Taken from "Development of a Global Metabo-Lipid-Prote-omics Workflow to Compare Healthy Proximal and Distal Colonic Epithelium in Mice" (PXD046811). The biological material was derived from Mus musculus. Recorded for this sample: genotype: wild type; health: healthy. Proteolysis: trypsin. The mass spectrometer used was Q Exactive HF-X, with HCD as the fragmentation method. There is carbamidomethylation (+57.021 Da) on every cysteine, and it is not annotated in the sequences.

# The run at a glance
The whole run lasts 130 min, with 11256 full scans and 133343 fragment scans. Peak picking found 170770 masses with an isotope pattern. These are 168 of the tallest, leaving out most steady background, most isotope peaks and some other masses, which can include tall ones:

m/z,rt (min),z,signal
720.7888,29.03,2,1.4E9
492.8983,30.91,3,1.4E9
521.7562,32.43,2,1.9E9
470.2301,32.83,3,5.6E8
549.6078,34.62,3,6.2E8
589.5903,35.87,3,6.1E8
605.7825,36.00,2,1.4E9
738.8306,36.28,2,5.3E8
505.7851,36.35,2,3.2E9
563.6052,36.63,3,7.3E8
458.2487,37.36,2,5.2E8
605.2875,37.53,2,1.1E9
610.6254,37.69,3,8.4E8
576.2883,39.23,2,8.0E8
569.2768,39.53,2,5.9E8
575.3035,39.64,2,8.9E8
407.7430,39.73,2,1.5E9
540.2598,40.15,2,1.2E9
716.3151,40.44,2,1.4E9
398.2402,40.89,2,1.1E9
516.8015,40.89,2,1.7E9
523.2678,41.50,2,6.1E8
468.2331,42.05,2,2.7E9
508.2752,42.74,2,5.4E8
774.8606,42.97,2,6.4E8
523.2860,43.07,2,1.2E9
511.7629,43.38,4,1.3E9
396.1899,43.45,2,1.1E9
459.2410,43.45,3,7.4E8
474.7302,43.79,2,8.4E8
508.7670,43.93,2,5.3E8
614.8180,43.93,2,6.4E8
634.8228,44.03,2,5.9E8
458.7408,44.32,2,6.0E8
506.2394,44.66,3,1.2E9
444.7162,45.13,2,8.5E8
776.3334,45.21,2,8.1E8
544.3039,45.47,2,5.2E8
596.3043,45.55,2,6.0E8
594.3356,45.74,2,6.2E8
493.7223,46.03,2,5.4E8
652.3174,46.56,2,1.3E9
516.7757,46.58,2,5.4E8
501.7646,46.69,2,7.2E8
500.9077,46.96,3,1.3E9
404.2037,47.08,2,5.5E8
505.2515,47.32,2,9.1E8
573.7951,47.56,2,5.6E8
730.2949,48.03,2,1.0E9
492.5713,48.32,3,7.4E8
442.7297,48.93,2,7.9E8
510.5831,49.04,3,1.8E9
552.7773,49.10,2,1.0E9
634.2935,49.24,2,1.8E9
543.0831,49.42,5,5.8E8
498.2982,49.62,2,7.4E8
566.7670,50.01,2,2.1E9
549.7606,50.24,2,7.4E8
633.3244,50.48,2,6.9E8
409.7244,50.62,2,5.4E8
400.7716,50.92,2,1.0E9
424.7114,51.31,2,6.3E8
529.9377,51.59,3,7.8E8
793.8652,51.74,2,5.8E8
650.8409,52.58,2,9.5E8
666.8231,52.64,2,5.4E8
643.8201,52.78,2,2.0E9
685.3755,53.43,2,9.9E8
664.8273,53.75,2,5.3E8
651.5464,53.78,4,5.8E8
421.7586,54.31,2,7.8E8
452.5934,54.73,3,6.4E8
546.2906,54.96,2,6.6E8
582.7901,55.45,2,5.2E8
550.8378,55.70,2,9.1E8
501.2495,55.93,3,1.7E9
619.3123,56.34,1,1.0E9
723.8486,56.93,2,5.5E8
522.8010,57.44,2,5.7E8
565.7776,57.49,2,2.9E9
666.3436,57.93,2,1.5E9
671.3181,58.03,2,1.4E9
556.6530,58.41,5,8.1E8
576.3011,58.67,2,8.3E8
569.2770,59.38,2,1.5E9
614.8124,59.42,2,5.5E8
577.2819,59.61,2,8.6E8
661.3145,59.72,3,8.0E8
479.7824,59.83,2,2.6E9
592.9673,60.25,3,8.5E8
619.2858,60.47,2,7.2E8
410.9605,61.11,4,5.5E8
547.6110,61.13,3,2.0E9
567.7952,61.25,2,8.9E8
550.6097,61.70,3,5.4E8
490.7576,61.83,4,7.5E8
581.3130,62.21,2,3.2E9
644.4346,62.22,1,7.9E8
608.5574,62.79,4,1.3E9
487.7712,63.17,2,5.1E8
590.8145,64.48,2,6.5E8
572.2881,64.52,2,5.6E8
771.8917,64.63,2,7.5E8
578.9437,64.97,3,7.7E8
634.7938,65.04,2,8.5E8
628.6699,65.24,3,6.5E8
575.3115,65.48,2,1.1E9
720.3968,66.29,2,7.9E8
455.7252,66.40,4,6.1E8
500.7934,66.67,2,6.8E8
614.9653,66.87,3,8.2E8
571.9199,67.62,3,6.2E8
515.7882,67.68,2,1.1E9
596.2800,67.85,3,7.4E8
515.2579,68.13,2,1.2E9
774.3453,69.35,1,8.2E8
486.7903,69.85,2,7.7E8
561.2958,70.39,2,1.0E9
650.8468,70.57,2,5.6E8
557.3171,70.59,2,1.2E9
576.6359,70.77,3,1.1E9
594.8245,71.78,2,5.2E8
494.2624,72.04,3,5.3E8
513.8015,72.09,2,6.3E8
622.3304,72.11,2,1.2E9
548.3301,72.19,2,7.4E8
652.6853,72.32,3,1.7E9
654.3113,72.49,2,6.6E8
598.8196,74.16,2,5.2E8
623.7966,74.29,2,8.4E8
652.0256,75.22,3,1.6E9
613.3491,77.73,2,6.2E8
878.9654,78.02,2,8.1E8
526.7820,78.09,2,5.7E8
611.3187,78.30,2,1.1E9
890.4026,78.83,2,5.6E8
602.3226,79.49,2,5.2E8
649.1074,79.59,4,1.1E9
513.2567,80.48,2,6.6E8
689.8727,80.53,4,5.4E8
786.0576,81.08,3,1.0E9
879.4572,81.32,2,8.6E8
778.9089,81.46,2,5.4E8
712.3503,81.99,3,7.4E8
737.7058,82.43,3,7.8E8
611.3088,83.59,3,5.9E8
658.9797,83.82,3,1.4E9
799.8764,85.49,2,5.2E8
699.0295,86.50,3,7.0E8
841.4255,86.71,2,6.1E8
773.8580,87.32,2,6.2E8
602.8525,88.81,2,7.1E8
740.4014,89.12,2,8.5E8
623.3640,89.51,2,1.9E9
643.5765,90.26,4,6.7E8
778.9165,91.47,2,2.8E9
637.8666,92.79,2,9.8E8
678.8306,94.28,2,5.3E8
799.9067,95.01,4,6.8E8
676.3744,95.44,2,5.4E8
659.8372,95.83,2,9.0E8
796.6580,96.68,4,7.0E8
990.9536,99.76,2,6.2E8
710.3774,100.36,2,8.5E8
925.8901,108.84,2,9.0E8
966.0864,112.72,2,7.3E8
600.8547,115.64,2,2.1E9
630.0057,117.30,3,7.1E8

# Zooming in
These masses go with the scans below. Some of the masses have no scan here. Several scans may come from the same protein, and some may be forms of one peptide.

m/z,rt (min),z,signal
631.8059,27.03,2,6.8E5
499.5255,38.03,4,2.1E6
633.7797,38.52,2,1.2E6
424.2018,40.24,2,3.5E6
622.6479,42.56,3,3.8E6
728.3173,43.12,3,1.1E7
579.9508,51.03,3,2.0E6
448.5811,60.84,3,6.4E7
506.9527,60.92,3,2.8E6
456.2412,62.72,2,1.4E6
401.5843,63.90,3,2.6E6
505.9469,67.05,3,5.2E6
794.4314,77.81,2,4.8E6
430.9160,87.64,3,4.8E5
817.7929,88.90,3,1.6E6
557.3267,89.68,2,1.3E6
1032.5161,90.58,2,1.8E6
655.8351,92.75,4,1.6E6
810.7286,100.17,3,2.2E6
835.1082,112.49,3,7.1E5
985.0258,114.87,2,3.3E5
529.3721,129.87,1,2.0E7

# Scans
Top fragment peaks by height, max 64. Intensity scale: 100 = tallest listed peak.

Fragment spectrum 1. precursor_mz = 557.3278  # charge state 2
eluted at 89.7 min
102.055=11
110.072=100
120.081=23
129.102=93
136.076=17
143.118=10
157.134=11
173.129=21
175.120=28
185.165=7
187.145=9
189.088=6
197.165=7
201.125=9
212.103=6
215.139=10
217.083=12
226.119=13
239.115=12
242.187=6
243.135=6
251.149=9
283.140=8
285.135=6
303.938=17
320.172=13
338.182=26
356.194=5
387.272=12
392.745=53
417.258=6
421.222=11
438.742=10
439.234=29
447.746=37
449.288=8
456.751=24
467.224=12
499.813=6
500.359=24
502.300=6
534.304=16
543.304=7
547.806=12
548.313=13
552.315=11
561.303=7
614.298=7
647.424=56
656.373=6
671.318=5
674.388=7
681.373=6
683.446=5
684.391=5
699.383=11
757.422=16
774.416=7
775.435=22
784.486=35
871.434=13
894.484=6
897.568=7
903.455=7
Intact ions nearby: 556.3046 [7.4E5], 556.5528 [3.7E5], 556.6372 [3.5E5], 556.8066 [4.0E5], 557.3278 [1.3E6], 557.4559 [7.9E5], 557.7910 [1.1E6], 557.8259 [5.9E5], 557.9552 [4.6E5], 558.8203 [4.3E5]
Interpreted peaks:
mz,ion
175.12,y1 +R
387.27,y3 +VL
500.36,y4 +L
647.42,y5 +F
784.49,y6 +H
392.75,y6 2+
897.57,y7 +L
449.29,y7 2+
499.81,y8 2+ +T
217.08,b2 +DT
467.22,b4 +LH
614.30,b5 +F
189.09,a2
439.23,a4
110.07,imm(H)
120.08,imm(F)
ID: DTLHFLVLR
Reliability: 99%

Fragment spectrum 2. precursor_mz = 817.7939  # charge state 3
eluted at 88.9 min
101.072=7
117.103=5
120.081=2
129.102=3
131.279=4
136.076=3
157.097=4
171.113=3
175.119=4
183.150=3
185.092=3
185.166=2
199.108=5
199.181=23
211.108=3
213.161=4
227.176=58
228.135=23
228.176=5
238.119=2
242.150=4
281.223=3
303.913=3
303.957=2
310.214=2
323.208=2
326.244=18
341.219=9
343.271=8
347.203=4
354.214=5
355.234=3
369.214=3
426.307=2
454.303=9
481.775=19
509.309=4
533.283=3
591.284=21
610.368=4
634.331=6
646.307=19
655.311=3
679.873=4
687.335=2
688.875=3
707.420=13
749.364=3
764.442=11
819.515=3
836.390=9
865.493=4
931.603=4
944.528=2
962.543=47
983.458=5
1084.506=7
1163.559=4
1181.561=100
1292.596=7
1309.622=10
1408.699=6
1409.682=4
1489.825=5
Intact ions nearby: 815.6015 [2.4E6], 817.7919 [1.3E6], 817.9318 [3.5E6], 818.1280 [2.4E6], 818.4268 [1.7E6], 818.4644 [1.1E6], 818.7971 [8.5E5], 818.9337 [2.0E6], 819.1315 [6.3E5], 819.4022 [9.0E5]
Interpreted peaks:
mz,ion
175.12,y1 +R
610.37,y5
707.42,y6 +P
354.21,y6 2+
764.44,y7 +G
865.49,y8 +T
962.54,y9 +P
481.78,y9 2+
185.09,b2 +SP
509.31,b5 +PKV
931.60,b9
688.88,b13 2+
1489.83,b14 +L
944.53,y9-H2O
679.87,b13-H2O 2+
157.10,a2
310.21,internal-VPI
323.21,internal-PPK
341.22,internal-VIQ
369.21,internal-LPTG
101.07,imm(Q)
ID: SPPKVPIVIQDDSLPTGPPPQIR
Reliability: 90%
Apparently also in the isolation window: ILVQPTFSDTWATR/2 at m/z 817.93, with b2 227.18, b3 326.24, y3 347.20, b4 454.30, y4 533.28, y5 634.33, y6 749.36, y7 836.39, y8 983.46, y9 1084.51, y10 1181.56, y11 1309.62

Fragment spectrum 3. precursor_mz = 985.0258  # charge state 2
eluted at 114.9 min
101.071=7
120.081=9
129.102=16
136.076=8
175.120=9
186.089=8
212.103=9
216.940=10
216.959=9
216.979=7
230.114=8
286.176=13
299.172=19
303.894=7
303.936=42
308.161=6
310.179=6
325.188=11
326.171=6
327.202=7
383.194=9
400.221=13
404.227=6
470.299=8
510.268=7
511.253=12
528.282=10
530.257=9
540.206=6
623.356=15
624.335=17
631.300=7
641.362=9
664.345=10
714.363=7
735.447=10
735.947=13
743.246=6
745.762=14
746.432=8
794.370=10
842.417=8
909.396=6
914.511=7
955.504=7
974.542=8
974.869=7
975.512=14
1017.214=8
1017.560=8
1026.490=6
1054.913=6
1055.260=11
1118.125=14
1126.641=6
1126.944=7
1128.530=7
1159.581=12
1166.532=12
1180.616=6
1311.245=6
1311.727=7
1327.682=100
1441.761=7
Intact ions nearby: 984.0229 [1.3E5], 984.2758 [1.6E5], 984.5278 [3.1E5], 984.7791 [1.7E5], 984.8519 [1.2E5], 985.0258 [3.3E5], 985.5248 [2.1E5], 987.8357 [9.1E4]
Interpreted peaks:
mz,ion
175.12,y1 +R
404.23,y3 +TQ
714.36,y5 +YF
842.42,y6 +Q
955.50,y7 +I
1159.58,y9 +GF
1327.68,y11 +PA
664.35,y11 2+
230.11,b2 +QT
400.22,b4 +LG
528.28,b5 +Q
641.36,b6 +L
1126.64,b11
212.10,b2-H2O
325.19,b3-H2O
326.17,b3-NH3
383.19,b4-NH3
510.27,b5-H2O
511.25,b5-NH3
623.36,b6-H2O
624.34,b6-NH3
101.07,a1
975.51,parent-H2O 2+
186.09,internal-GQ
299.17,internal-LGQ
120.08,imm(F)
136.08,imm(Y)
ID: QTLGQLPAGFIQYFTQR with an M+1 precursor
Reliability: 99%

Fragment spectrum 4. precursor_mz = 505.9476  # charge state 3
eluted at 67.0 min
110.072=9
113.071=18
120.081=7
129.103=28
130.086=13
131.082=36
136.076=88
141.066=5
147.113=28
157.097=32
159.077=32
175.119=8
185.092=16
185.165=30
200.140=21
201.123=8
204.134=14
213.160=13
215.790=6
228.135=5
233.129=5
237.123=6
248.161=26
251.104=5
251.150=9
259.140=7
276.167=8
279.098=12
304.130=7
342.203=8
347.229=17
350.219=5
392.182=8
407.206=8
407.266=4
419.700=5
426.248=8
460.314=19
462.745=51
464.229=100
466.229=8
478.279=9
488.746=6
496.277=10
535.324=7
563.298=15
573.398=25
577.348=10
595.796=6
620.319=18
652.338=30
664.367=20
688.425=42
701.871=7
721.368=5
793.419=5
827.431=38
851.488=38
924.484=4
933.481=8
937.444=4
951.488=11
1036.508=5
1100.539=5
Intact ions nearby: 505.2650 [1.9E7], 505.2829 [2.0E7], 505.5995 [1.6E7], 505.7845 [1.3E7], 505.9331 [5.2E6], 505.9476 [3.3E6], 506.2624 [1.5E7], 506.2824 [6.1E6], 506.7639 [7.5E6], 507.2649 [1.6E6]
Interpreted peaks:
mz,ion
147.11,y1 +K
204.13,y2 +G
488.75,y8 2+
595.80,y10 2+ +VD
652.34,y11 2+ +L
701.87,y12 2+ +V
213.16,b2 +IV
1100.54,b9
129.10,y1-H2O
130.09,y1-NH3
185.17,a2
ID: IVLVDDRECLVGK
Reliability: 90%
Apparently also in the isolation window: NLLHVTDTGVGMTR/3 at m/z 505.27, with y1 175.12, b2 228.14, y2 276.17, y3 407.21, y4 464.23, b4 478.28, y5 563.30, b5 577.35, y6 620.32, y7 721.37, b7 793.42, y9 937.44, b9 951.49, y10 1036.51

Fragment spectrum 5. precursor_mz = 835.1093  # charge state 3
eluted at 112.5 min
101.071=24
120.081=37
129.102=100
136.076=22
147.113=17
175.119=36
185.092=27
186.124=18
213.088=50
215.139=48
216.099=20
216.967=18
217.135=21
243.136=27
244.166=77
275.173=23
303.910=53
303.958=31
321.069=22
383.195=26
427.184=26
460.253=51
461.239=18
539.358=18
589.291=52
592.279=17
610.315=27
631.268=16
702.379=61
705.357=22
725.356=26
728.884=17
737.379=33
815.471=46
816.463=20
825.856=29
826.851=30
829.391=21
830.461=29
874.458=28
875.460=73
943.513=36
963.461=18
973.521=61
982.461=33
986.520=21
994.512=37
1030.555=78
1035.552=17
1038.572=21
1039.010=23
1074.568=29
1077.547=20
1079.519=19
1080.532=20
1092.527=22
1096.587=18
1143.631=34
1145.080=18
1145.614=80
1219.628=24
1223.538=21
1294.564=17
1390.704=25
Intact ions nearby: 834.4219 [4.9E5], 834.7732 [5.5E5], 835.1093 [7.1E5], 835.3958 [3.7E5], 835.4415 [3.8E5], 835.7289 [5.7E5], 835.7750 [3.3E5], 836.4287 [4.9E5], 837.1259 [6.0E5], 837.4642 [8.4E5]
Interpreted peaks:
mz,ion
175.12,y1 +R
460.25,y4 +GLD
589.29,y5 +E
702.38,y6 +I
815.47,y7 +L
943.51,y8 +Q
1030.56,y9 +S
1143.63,y10 +L
874.46,b8
973.52,b9 +V
1074.57,b10 +T
737.38,b14 2+
728.88,b14-NH3 2+
101.07,imm(Q)
ID: KSDVTETLVTGTQLSQLIEGLDR
Reliability: 90%

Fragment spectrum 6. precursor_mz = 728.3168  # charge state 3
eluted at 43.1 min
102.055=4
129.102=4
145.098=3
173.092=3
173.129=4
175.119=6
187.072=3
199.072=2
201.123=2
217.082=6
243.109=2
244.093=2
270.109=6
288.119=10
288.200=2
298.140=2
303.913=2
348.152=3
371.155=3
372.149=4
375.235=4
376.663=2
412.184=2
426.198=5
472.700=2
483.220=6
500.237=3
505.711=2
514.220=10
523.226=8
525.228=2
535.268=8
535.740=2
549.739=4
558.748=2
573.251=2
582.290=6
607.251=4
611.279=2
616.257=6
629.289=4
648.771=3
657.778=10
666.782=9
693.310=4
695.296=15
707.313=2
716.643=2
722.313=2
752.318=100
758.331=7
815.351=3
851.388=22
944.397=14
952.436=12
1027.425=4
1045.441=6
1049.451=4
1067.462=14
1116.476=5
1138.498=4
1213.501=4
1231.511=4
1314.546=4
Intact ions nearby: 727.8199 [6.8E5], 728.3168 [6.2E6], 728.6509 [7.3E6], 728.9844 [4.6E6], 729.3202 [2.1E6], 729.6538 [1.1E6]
Interpreted peaks:
mz,ion
175.12,y1 +R
288.20,y2 +L
375.24,y3 +S
535.27,y4 +C
695.30,y5 +C
348.15,y5 2+
752.32,y6 +G
376.66,y6 2+
851.39,y7 +V
426.20,y7 2+
952.44,y8 +T
1067.46,y9 +D
1138.50,y10 +A
243.11,b3 +AGN
372.15,b4 +E
629.29,b6 +KE
758.33,b7 +E
815.35,b8 +G
944.40,b9 +E
472.70,b9 2+
1045.44,b10 +T
523.23,b10 2+
1116.48,b11 +A
558.75,b11 2+
1231.51,b12 +D
616.26,b12 2+
666.78,b13 2+ +T
1049.45,y9-H2O
525.23,y9-H2O 2+
483.22,b5-NH3
611.28,b6-H2O
371.16,b7-NH3 2+
1027.43,b10-H2O
514.22,b10-H2O 2+
549.74,b11-H2O 2+
1213.50,b12-H2O
607.25,b12-H2O 2+
1314.55,b13-H2O
657.78,b13-H2O 2+
707.31,b14-H2O 2+
722.31,parent-H2O 3+
145.10,internal-TA-CO
173.09,internal-TA
173.13,internal-TV-CO
187.07,internal-EG
199.07,internal-DT-H2O
201.12,internal-TV
217.08,internal-DT
244.09,internal-NE
270.11,internal-GET-H2O
288.12,internal-GET
102.06,imm(E)
ID: AGNEKEEGETADTVGCCSLR
Reliability: 99%

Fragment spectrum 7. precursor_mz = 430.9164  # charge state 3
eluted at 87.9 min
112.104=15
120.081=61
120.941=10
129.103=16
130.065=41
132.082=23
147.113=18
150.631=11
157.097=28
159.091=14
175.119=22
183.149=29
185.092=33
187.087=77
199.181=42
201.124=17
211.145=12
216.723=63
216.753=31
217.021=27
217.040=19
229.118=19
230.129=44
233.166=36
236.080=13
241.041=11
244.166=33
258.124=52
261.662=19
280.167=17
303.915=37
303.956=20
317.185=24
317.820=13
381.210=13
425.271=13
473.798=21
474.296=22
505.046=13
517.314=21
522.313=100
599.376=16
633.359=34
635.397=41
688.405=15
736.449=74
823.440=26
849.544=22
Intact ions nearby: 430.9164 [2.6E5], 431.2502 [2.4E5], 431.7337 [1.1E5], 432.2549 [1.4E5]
Interpreted peaks:
mz,ion
175.12,y1 +R
522.31,y4 +PHI
261.66,y4 2+
635.40,y5 +L
736.45,y6 +T
849.54,y7 +L
425.27,y7 2+
473.80,y8 2+ +P
517.31,y9 2+ +S
258.12,b2 +AW
230.13,a2
159.09,imm(W)
474.30,y8 2+ isotope
ID: AWSPLTLPHIR
Reliability: 99%

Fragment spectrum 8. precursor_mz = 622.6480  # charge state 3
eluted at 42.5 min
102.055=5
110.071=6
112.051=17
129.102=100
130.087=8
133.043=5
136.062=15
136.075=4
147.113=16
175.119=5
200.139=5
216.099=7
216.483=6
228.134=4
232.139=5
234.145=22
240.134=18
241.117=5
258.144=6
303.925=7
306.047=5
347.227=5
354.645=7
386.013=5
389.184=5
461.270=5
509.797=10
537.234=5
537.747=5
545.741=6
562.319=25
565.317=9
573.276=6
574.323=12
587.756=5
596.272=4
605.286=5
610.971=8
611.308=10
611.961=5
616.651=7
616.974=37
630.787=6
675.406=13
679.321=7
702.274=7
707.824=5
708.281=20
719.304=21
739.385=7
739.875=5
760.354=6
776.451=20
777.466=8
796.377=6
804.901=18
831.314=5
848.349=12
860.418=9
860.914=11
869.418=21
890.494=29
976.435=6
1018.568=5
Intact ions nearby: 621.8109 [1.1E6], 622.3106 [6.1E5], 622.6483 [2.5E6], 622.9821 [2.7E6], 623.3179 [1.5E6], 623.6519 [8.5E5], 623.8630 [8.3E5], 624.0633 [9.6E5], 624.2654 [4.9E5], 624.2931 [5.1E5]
Interpreted peaks:
mz,ion
147.11,y1 +K
234.15,y2 +S
347.23,y3 +L
461.27,y4 +N
562.32,y5 +T
675.41,y6 +I
776.45,y7 +T
890.49,y8 +N
509.80,y9 2+ +K
574.32,y10 2+ +E
739.39,y13 2+ +TND
804.90,y14 2+ +M
869.42,y15 2+ +E
258.14,b2 +KE
389.18,b3 +M
719.30,b6 +TND
848.35,b7 +E
976.44,b8 +K
545.74,b9 2+ +N
596.27,b10 2+ +T
760.35,b13 2+ +ITN
860.42,b15 2+ +LS
129.10,y1-H2O
130.09,y1-NH3
565.32,y10-H2O 2+
796.38,y14-NH3 2+
860.91,y15-NH3 2+
240.13,b2-H2O
241.12,b2-NH3
702.27,b6-NH3
831.31,b7-NH3
537.23,b9-NH3 2+
587.76,b10-NH3 2+
616.65,parent-H2O 3+
616.97,parent-NH3 3+
200.14,internal-NL-CO
216.10,internal-TN
228.13,internal-NL
102.06,imm(E)
ID: KEMTNDEKNTITNLSK
Reliability: 99%

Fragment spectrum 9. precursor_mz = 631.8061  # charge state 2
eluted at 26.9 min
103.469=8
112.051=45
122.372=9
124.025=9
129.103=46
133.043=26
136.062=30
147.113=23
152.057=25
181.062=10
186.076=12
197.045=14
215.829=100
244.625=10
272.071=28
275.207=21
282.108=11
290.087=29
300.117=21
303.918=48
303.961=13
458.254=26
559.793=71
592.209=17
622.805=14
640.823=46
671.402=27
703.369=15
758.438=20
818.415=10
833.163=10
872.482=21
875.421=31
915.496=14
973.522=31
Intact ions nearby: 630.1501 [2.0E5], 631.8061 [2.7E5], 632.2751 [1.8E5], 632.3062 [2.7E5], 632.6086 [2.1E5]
Interpreted peaks:
mz,ion
147.11,y1 +K
275.21,y2 +K
671.40,y6
758.44,y7 +S
872.48,y8 +N
973.52,y9 +T
592.21,b5
129.10,y1-H2O
272.07,b2-H2O
622.81,parent-H2O 2+
133.04,imm(C(cam))
ID: [Acetyl]-SCTNSPEAVKK
Reliability: 99%

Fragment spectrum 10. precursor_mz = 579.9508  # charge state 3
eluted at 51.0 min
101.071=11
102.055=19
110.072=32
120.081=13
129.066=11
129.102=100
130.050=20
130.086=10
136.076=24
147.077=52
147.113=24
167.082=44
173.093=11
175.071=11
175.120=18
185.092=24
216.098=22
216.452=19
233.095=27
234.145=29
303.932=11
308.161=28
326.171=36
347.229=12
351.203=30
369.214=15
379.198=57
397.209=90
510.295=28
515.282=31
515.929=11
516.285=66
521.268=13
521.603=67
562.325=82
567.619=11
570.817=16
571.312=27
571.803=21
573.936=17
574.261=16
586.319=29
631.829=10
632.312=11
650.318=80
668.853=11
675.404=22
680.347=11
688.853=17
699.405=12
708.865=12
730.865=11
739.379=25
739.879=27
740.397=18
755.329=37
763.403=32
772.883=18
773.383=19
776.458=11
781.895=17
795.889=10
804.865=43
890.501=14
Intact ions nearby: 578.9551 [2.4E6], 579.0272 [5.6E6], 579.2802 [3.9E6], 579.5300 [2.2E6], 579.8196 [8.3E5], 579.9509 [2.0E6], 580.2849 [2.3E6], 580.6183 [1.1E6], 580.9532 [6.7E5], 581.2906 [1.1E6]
Against scan 8, this peptide measures about 128.09 Da lighter. The peaks in common include that scan's y1, y2, y3, y5, y6, y7, y8 and y13 2+.
Interpreted peaks:
mz,ion
147.11,y1 +K
234.15,y2 +S
347.23,y3 +L
562.33,y5 +TN
675.40,y6 +I
776.46,y7 +T
890.50,y8 +N
631.83,y11 2+ +DEK
688.85,y12 2+ +N
739.38,y13 2+ +T
129.10,y1-H2O
130.09,y1-NH3
680.35,y12-NH3 2+
730.87,y13-NH3 2+
795.89,y14-H2O 2+
102.06,a1
233.10,a2
739.88,y13 2+ isotope
ID: EMTNDEKNTITNLSK
Reliability: 99%

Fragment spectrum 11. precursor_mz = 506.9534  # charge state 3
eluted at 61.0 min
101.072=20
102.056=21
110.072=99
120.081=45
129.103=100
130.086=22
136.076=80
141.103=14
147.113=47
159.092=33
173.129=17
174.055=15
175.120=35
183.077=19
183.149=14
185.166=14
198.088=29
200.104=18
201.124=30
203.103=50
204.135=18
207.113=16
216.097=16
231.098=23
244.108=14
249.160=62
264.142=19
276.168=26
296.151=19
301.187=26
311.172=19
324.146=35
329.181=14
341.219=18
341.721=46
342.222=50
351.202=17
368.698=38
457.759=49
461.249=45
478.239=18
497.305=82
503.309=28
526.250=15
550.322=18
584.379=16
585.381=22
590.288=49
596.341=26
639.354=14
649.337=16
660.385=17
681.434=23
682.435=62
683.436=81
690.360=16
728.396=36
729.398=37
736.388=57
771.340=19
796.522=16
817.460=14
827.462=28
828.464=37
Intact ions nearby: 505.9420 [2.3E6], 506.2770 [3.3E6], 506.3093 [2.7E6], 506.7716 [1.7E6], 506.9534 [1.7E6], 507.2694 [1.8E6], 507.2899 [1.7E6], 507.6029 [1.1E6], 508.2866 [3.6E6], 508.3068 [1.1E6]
Interpreted peaks:
mz,ion
147.11,y1 +K
204.14,y2 +G
301.19,y3 +P
596.34,y6 +PPT
503.31,y10 2+
660.39,y13 2+ +GWA
200.10,b2 +AQ
129.10,y1-H2O
130.09,y1-NH3
183.08,b2-NH3
101.07,imm(Q)
159.09,imm(W)
ID: AQGWAPLKAPPTPGK
Reliability: 90%
Apparently also in the isolation window: TIRDLEVVEGSAAR/3 at m/z 505.94, with y1 175.12, y5 461.25, y6 590.29, b6 728.40, b7 827.46

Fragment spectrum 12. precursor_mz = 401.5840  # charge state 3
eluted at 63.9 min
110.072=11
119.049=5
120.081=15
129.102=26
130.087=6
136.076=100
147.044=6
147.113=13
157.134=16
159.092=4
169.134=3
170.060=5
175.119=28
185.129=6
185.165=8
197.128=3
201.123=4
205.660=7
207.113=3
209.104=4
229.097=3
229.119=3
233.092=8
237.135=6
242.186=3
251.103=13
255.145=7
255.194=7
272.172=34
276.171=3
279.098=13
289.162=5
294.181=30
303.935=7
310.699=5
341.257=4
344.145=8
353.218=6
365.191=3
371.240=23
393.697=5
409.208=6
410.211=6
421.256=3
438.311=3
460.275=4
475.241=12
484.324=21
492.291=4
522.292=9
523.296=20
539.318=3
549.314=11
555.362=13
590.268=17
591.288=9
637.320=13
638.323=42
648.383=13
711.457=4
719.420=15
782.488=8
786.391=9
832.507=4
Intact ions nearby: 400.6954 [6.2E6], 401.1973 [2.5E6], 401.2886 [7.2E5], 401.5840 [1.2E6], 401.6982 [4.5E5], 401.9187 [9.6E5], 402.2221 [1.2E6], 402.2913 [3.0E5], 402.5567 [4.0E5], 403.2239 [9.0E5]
Interpreted peaks:
mz,ion
175.12,y1 +R
272.17,y2 +P
371.24,y3 +V
484.32,y4 +L
555.36,y5 +A
711.46,y7 +GV
782.49,y8 +A
460.28,y9 2+ +H
185.13,b2 +AL
421.26,b4 +VH
492.29,b5 +A
549.31,b6 +G
648.38,b7 +V
719.42,b8 +A
832.51,b9 +L
255.15,y2-NH3
157.13,a2
365.19,internal-VHAG
110.07,imm(H)
ID: ALVHAGVALVPR
Reliability: 99%

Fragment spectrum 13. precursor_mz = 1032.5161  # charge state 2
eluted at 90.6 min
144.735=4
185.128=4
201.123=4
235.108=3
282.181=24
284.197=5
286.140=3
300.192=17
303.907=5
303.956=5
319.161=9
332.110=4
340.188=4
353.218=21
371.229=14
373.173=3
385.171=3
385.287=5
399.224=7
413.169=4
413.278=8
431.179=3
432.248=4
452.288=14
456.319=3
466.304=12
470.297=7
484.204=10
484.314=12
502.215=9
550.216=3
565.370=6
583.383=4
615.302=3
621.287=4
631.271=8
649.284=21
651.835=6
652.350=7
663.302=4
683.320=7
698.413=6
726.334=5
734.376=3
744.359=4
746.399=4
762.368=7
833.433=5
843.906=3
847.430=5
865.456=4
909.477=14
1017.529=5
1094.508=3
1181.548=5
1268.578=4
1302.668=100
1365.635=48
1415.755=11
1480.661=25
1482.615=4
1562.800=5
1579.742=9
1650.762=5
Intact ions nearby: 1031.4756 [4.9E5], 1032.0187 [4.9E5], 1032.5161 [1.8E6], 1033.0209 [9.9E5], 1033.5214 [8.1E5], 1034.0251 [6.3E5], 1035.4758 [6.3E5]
Interpreted peaks:
mz,ion
847.43,y8
1017.53,y10 +GL
1302.67,y13 +PTS
651.84,y13 2+
1415.76,y14 +I
1562.80,y15 +F
332.11,b3 +ESD
431.18,b4 +V
502.22,b5 +A
649.28,b6 +F
762.37,b7 +I
413.17,b4-H2O
484.20,b5-H2O
631.27,b6-H2O
744.36,b7-H2O
621.29,a6
734.38,a7
286.14,internal-DVA
373.17,internal-SDVA
399.22,internal-IPTS
ID: ESDVAFIPTSGLSGENLTAR
Reliability: 90%
Apparently also in the isolation window: LSVLAVDPSSCTSGGSLLGDK/2 at m/z 1032.02, with b2 201.12, b3 300.19, y3 319.16, b4 413.28, y4 432.25, b5 484.31, b6 583.38, b7 698.41, y9 833.43, y12 1181.55, y13 1268.58, y14 1365.64, y15 1480.66, y17 1650.76

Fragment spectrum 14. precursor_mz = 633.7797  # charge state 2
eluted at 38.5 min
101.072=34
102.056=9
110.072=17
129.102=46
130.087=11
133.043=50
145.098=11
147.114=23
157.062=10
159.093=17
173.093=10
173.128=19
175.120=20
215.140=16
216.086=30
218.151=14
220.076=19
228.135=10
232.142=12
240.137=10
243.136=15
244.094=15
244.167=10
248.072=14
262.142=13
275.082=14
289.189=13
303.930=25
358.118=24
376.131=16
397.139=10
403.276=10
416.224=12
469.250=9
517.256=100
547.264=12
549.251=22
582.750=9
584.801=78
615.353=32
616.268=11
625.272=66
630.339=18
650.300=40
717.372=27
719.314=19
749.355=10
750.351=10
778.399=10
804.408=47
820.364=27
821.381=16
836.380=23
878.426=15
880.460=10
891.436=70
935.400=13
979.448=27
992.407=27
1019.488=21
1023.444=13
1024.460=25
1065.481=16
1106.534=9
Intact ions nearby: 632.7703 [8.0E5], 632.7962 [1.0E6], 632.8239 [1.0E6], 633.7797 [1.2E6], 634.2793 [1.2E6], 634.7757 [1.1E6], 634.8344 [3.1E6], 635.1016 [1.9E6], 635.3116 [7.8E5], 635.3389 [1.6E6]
Interpreted peaks:
mz,ion
175.12,y1 +R
517.26,y4 +PMN
630.34,y5 +L
717.37,y6 +S
804.41,y7 +S
891.44,y8 +S
1019.49,y9 +Q
1106.53,y10 +S
248.07,b2 +CS
376.13,b3 +Q
358.12,b3-H2O
133.04,a1
220.08,a2
625.27,parent-NH3 2+
101.07,imm(Q)
ID: CSQSSSLPMNR
Reliability: 99%
Apparently also in the isolation window: QDSTWTSAEDK/2 at m/z 634.27, with y1 147.11, b2 244.09, y2 262.14, y5 549.25, y6 650.30, y7 836.38, y9 1024.46

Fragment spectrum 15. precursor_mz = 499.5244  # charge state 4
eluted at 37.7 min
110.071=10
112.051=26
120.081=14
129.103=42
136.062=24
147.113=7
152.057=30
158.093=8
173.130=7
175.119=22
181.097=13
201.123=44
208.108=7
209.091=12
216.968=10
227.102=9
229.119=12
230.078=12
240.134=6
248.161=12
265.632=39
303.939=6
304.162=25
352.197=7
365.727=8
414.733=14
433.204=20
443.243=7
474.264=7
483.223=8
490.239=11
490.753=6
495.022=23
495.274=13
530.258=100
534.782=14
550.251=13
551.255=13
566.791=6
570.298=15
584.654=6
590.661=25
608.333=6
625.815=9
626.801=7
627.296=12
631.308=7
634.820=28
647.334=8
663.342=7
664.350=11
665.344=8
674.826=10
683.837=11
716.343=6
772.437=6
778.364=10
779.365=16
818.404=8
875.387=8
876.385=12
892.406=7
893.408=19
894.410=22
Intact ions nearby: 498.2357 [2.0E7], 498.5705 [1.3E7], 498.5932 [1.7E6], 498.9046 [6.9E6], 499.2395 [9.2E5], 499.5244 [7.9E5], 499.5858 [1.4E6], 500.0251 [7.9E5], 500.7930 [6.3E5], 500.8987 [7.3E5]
Interpreted peaks:
mz,ion
147.11,y1 +K
248.16,y2 +T
365.73,y6 2+
608.33,y11 2+
772.44,y14 2+ +SLK
590.66,y16 3+ +PE
129.10,y1-H2O
229.12,y4-NH3 2+
443.24,y8-NH3 2+
208.11,b2-H2O
209.09,b2-NH3
495.02,parent-H2O 4+
495.27,parent-NH3 4+
ID: QPPESLKLEAGDKKPETK
Reliability: 90%

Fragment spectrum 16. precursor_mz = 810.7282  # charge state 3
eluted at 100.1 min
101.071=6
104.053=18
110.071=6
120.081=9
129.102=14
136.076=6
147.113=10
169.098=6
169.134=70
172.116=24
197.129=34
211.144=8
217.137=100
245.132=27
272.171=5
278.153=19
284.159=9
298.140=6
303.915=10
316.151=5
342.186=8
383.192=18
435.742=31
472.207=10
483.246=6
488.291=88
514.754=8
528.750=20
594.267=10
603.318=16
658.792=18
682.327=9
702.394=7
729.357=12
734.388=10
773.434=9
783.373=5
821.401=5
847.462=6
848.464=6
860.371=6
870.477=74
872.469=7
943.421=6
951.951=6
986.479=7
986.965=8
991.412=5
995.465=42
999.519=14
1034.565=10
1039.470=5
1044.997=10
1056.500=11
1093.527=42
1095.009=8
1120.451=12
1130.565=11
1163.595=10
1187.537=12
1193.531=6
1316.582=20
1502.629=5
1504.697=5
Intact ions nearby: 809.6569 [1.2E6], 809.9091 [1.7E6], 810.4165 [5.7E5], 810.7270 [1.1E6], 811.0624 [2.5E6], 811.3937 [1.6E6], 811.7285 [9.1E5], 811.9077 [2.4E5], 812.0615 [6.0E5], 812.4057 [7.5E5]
Interpreted peaks:
mz,ion
147.11,y1 +K
278.15,y2 +M
488.29,y4 +PL
603.32,y5 +D
702.39,y6 +V
870.48,y8 +PA
435.74,y8 2+
999.52,y9 +E
1130.57,y10 +M
821.40,y14 2+
951.95,y17 2+ +GGF
995.47,y18 2+ +S
1045.00,y19 2+ +V
1093.53,y20 2+ +P
729.36,y20 3+
245.13,b2 +ML
342.19,b3 +P
1187.54,b11
594.27,b11 2+
129.10,y1-H2O
217.14,a2
169.10,internal-PA
169.13,internal-PV-CO
197.13,internal-PV
211.14,internal-LP
284.16,internal-PVS
298.14,internal-EPA
383.19,internal-PAVD
104.05,imm(M)
110.07,imm(H)
120.08,imm(F)
ID: MLPVSGGFHTCLMEPAVDPLMK
Reliability: 99%

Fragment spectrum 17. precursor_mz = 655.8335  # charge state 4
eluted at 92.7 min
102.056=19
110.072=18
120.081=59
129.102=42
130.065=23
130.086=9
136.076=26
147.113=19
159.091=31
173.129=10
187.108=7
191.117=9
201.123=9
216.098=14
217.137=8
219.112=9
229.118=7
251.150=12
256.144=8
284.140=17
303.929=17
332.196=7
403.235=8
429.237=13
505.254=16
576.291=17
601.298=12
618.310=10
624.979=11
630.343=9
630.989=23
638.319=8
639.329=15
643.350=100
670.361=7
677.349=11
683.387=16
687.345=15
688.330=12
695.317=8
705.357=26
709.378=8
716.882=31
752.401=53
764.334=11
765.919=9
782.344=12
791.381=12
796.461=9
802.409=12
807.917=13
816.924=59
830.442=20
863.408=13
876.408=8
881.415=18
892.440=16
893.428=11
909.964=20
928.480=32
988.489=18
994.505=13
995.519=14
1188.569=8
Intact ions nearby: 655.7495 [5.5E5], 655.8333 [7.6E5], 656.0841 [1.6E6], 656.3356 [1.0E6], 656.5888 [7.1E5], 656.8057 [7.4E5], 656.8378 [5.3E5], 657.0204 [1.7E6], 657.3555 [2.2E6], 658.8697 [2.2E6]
Interpreted peaks:
mz,ion
147.11,y1 +K
643.35,y11 2+
429.24,y11 3+
716.88,y12 2+ +F
752.40,y13 2+ +A
816.92,y14 2+ +E
909.96,y15 2+ +W
639.33,y16 3+ +P
705.36,b6
802.41,b7 +P
988.49,b8 +W
1188.57,b10 +EA
129.10,y1-H2O
130.09,y1-NH3
807.92,y14-H2O 2+
601.30,b5-NH3
687.35,b6-H2O
688.33,b6-NH3
173.13,internal-SL-CO
191.12,internal-AF-CO
201.12,internal-SL
219.11,internal-AF
229.12,internal-DL
256.14,internal-PW-CO
284.14,internal-PW
102.06,imm(E)
120.08,imm(F)
136.08,imm(Y)
159.09,imm(W)
ID: KFDLNSPWEAFPAYRQPPESLK
Reliability: 90%

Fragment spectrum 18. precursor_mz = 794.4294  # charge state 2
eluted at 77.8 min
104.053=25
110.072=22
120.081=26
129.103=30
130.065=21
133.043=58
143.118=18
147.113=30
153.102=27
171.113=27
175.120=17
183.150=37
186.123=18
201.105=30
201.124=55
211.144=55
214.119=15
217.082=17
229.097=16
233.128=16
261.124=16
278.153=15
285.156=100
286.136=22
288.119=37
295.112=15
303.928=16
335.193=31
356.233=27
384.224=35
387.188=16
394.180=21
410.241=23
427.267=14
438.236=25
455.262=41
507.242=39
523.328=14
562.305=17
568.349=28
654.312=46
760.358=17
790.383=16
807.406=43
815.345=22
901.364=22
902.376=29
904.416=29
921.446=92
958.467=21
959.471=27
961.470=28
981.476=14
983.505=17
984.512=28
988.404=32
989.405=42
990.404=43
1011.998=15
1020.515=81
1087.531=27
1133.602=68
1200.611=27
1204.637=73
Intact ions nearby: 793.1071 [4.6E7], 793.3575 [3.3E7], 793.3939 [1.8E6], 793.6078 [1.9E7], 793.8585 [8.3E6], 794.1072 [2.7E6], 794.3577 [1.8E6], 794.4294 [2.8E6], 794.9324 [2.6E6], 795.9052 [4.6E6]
Interpreted peaks:
mz,ion
147.11,y1 +K
278.15,y2 +M
562.31,y5 +GQV
807.41,y8 +GST
921.45,y9 +N
1020.52,y10 +V
1133.60,y11 +L
1204.64,y12 +A
171.11,b2 +GL
285.16,b3 +N
384.22,b4 +V
455.26,b5 +A
568.35,b6 +L
129.10,y1-H2O
261.12,y2-NH3
790.38,y8-NH3
904.42,y9-NH3
153.10,b2-H2O
438.24,b5-NH3
143.12,a2
427.27,a5
186.12,internal-NV-CO
214.12,internal-NV
104.05,imm(M)
ID: GLNVALVNGSTGQVMK
Reliability: 99%

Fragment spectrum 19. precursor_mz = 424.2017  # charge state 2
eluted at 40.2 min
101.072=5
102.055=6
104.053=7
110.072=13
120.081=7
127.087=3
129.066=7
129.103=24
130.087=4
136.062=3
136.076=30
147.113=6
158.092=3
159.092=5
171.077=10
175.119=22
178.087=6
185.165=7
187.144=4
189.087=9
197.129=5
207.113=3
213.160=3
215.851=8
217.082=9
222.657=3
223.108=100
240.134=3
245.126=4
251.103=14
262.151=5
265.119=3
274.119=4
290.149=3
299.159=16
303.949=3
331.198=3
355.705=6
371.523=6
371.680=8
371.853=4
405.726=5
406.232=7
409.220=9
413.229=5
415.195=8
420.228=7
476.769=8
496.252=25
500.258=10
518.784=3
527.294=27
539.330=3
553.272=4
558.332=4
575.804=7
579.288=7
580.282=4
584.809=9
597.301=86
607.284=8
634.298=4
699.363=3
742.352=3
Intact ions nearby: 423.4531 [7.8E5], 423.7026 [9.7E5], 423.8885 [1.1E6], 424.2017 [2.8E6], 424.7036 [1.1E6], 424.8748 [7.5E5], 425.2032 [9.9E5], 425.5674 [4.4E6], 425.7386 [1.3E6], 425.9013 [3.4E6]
Interpreted peaks:
mz,ion
175.12,y1 +R
262.15,y2 +S
409.22,y3 +F
496.25,y4 +S
597.30,y5 +T
251.10,b2 +SY
158.09,y1-NH3
245.13,y2-NH3
579.29,y5-H2O
290.15,y5-H2O 2+
742.35,y6-H2O
371.68,y6-H2O 2+
223.11,a2
415.20,parent-H2O 2+
171.08,internal-TS-H2O
189.09,internal-TS
265.12,internal-YT
120.08,imm(F)
136.08,imm(Y)
ID: SYTSFSR
Reliability: 99%

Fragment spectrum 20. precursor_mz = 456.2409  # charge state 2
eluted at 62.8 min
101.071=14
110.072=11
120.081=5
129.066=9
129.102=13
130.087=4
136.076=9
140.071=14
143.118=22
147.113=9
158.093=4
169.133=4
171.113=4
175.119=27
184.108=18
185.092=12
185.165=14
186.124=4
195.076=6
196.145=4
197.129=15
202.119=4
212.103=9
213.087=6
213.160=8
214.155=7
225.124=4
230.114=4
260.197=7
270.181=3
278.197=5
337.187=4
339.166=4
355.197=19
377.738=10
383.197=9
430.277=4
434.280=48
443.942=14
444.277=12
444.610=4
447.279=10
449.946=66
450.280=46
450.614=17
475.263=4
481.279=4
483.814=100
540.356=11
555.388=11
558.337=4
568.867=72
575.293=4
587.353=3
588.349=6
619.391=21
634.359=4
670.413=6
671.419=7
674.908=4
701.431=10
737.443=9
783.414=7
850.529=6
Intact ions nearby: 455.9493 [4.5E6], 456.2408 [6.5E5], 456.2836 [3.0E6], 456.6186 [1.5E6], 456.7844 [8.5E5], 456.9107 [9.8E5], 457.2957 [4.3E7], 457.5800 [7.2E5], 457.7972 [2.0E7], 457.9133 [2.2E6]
Interpreted peaks:
mz,ion
175.12,y1 +R
783.41,y7
129.07,b2 +GA
101.07,a2
158.09,a3
120.08,imm(F)
ID: GAGGTFVFR
Reliability: 90%

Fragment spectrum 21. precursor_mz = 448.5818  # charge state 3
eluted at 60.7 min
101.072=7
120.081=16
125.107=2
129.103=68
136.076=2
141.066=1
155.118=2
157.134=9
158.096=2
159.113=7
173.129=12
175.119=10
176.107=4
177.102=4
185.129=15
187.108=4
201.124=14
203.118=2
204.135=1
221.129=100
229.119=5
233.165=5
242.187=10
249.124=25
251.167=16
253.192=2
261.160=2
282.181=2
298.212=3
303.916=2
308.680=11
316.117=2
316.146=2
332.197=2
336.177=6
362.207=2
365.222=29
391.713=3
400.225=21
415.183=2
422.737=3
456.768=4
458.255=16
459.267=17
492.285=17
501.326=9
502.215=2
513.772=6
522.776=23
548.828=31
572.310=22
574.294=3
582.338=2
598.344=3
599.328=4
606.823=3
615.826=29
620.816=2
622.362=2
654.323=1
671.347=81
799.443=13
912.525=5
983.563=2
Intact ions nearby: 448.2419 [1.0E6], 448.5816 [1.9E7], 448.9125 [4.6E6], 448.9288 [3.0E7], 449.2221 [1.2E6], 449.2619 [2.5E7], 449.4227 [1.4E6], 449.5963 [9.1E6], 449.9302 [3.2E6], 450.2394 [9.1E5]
Interpreted peaks:
mz,ion
175.12,y1 +R
615.83,y11 2+
229.12,b2 +ID
799.44,b7
400.23,b7 2+
912.53,b8 +L
456.77,b8 2+
983.56,b9 +A
492.29,b9 2+
158.10,y1-NH3
606.82,y11-H2O 2+
391.71,b7-NH3 2+
201.12,a2
101.07,imm(Q)
ID: IDAKKDQLADAR
Reliability: 35%

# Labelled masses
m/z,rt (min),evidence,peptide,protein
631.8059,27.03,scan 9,[Acetyl]-SCTNSPEAVKK,Mon2
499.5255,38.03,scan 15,QPPESLKLEAGDKKPETK,Ndufs3
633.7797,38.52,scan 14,CSQSSSLPMNR,Filip1l
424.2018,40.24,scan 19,SYTSFSR,Fam3d
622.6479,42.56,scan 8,KEMTNDEKNTITNLSK,Top1
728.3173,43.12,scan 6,AGNEKEEGETADTVGCCSLR,Top1
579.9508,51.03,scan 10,EMTNDEKNTITNLSK,Top1
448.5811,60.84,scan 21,IDAKKDQLADAR (only a guess),"Top1, if the peptide is right"
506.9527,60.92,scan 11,AQGWAPLKAPPTPGK,Cpne1
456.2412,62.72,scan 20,GAGGTFVFR,Ern2
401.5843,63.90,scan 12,ALVHAGVALVPR,Ern2
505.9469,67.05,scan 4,IVLVDDRECLVGK,Pfas
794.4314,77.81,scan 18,GLNVALVNGSTGQVMK,Fam3d
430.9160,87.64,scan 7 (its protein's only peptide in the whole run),AWSPLTLPHIR,B4galnt1 (rests on one peptide)
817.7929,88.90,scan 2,SPPKVPIVIQDDSLPTGPPPQIR,Szrd1
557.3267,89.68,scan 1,DTLHFLVLR,Ern2
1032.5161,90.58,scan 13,ESDVAFIPTSGLSGENLTAR,Hbs1l
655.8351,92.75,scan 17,KFDLNSPWEAFPAYRQPPESLK,Ndufs3
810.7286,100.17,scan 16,MLPVSGGFHTCLMEPAVDPLMK,Mcat
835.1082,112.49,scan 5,KSDVTETLVTGTQLSQLIEGLDR,Neo1
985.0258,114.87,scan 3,QTLGQLPAGFIQYFTQR with an M+1 precursor,Ern2
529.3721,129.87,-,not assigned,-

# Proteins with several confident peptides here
- Scans 1, 3, 12 and 20: 4 peptides of Serine/threonine-protein kinase/endoribonuclease IRE2 (Ern2, Q9Z2E3). These scans cover residues 250-258, 301-312, 517-525 and 856-872 of its 911 residues.
- Scans 6, 8 and 10: 3 peptides of DNA topoisomerase 1 (Top1, Q04750). These scans cover residues 286-301 and 491-510 of its 767 residues. Scan 21 may belong here too.
- Scans 15 and 17: 2 peptides of NADH dehydrogenase [ubiquinone] iron-sulfur protein 3, mitochondrial (Ndufs3, Q9DCT2). These scans cover residues 231-263 of its 263 residues.
- Scans 18 and 19: 2 peptides of Protein FAM3D (Fam3d, P97805). These scans cover residues 25-31 and 99-114 of its 223 residues.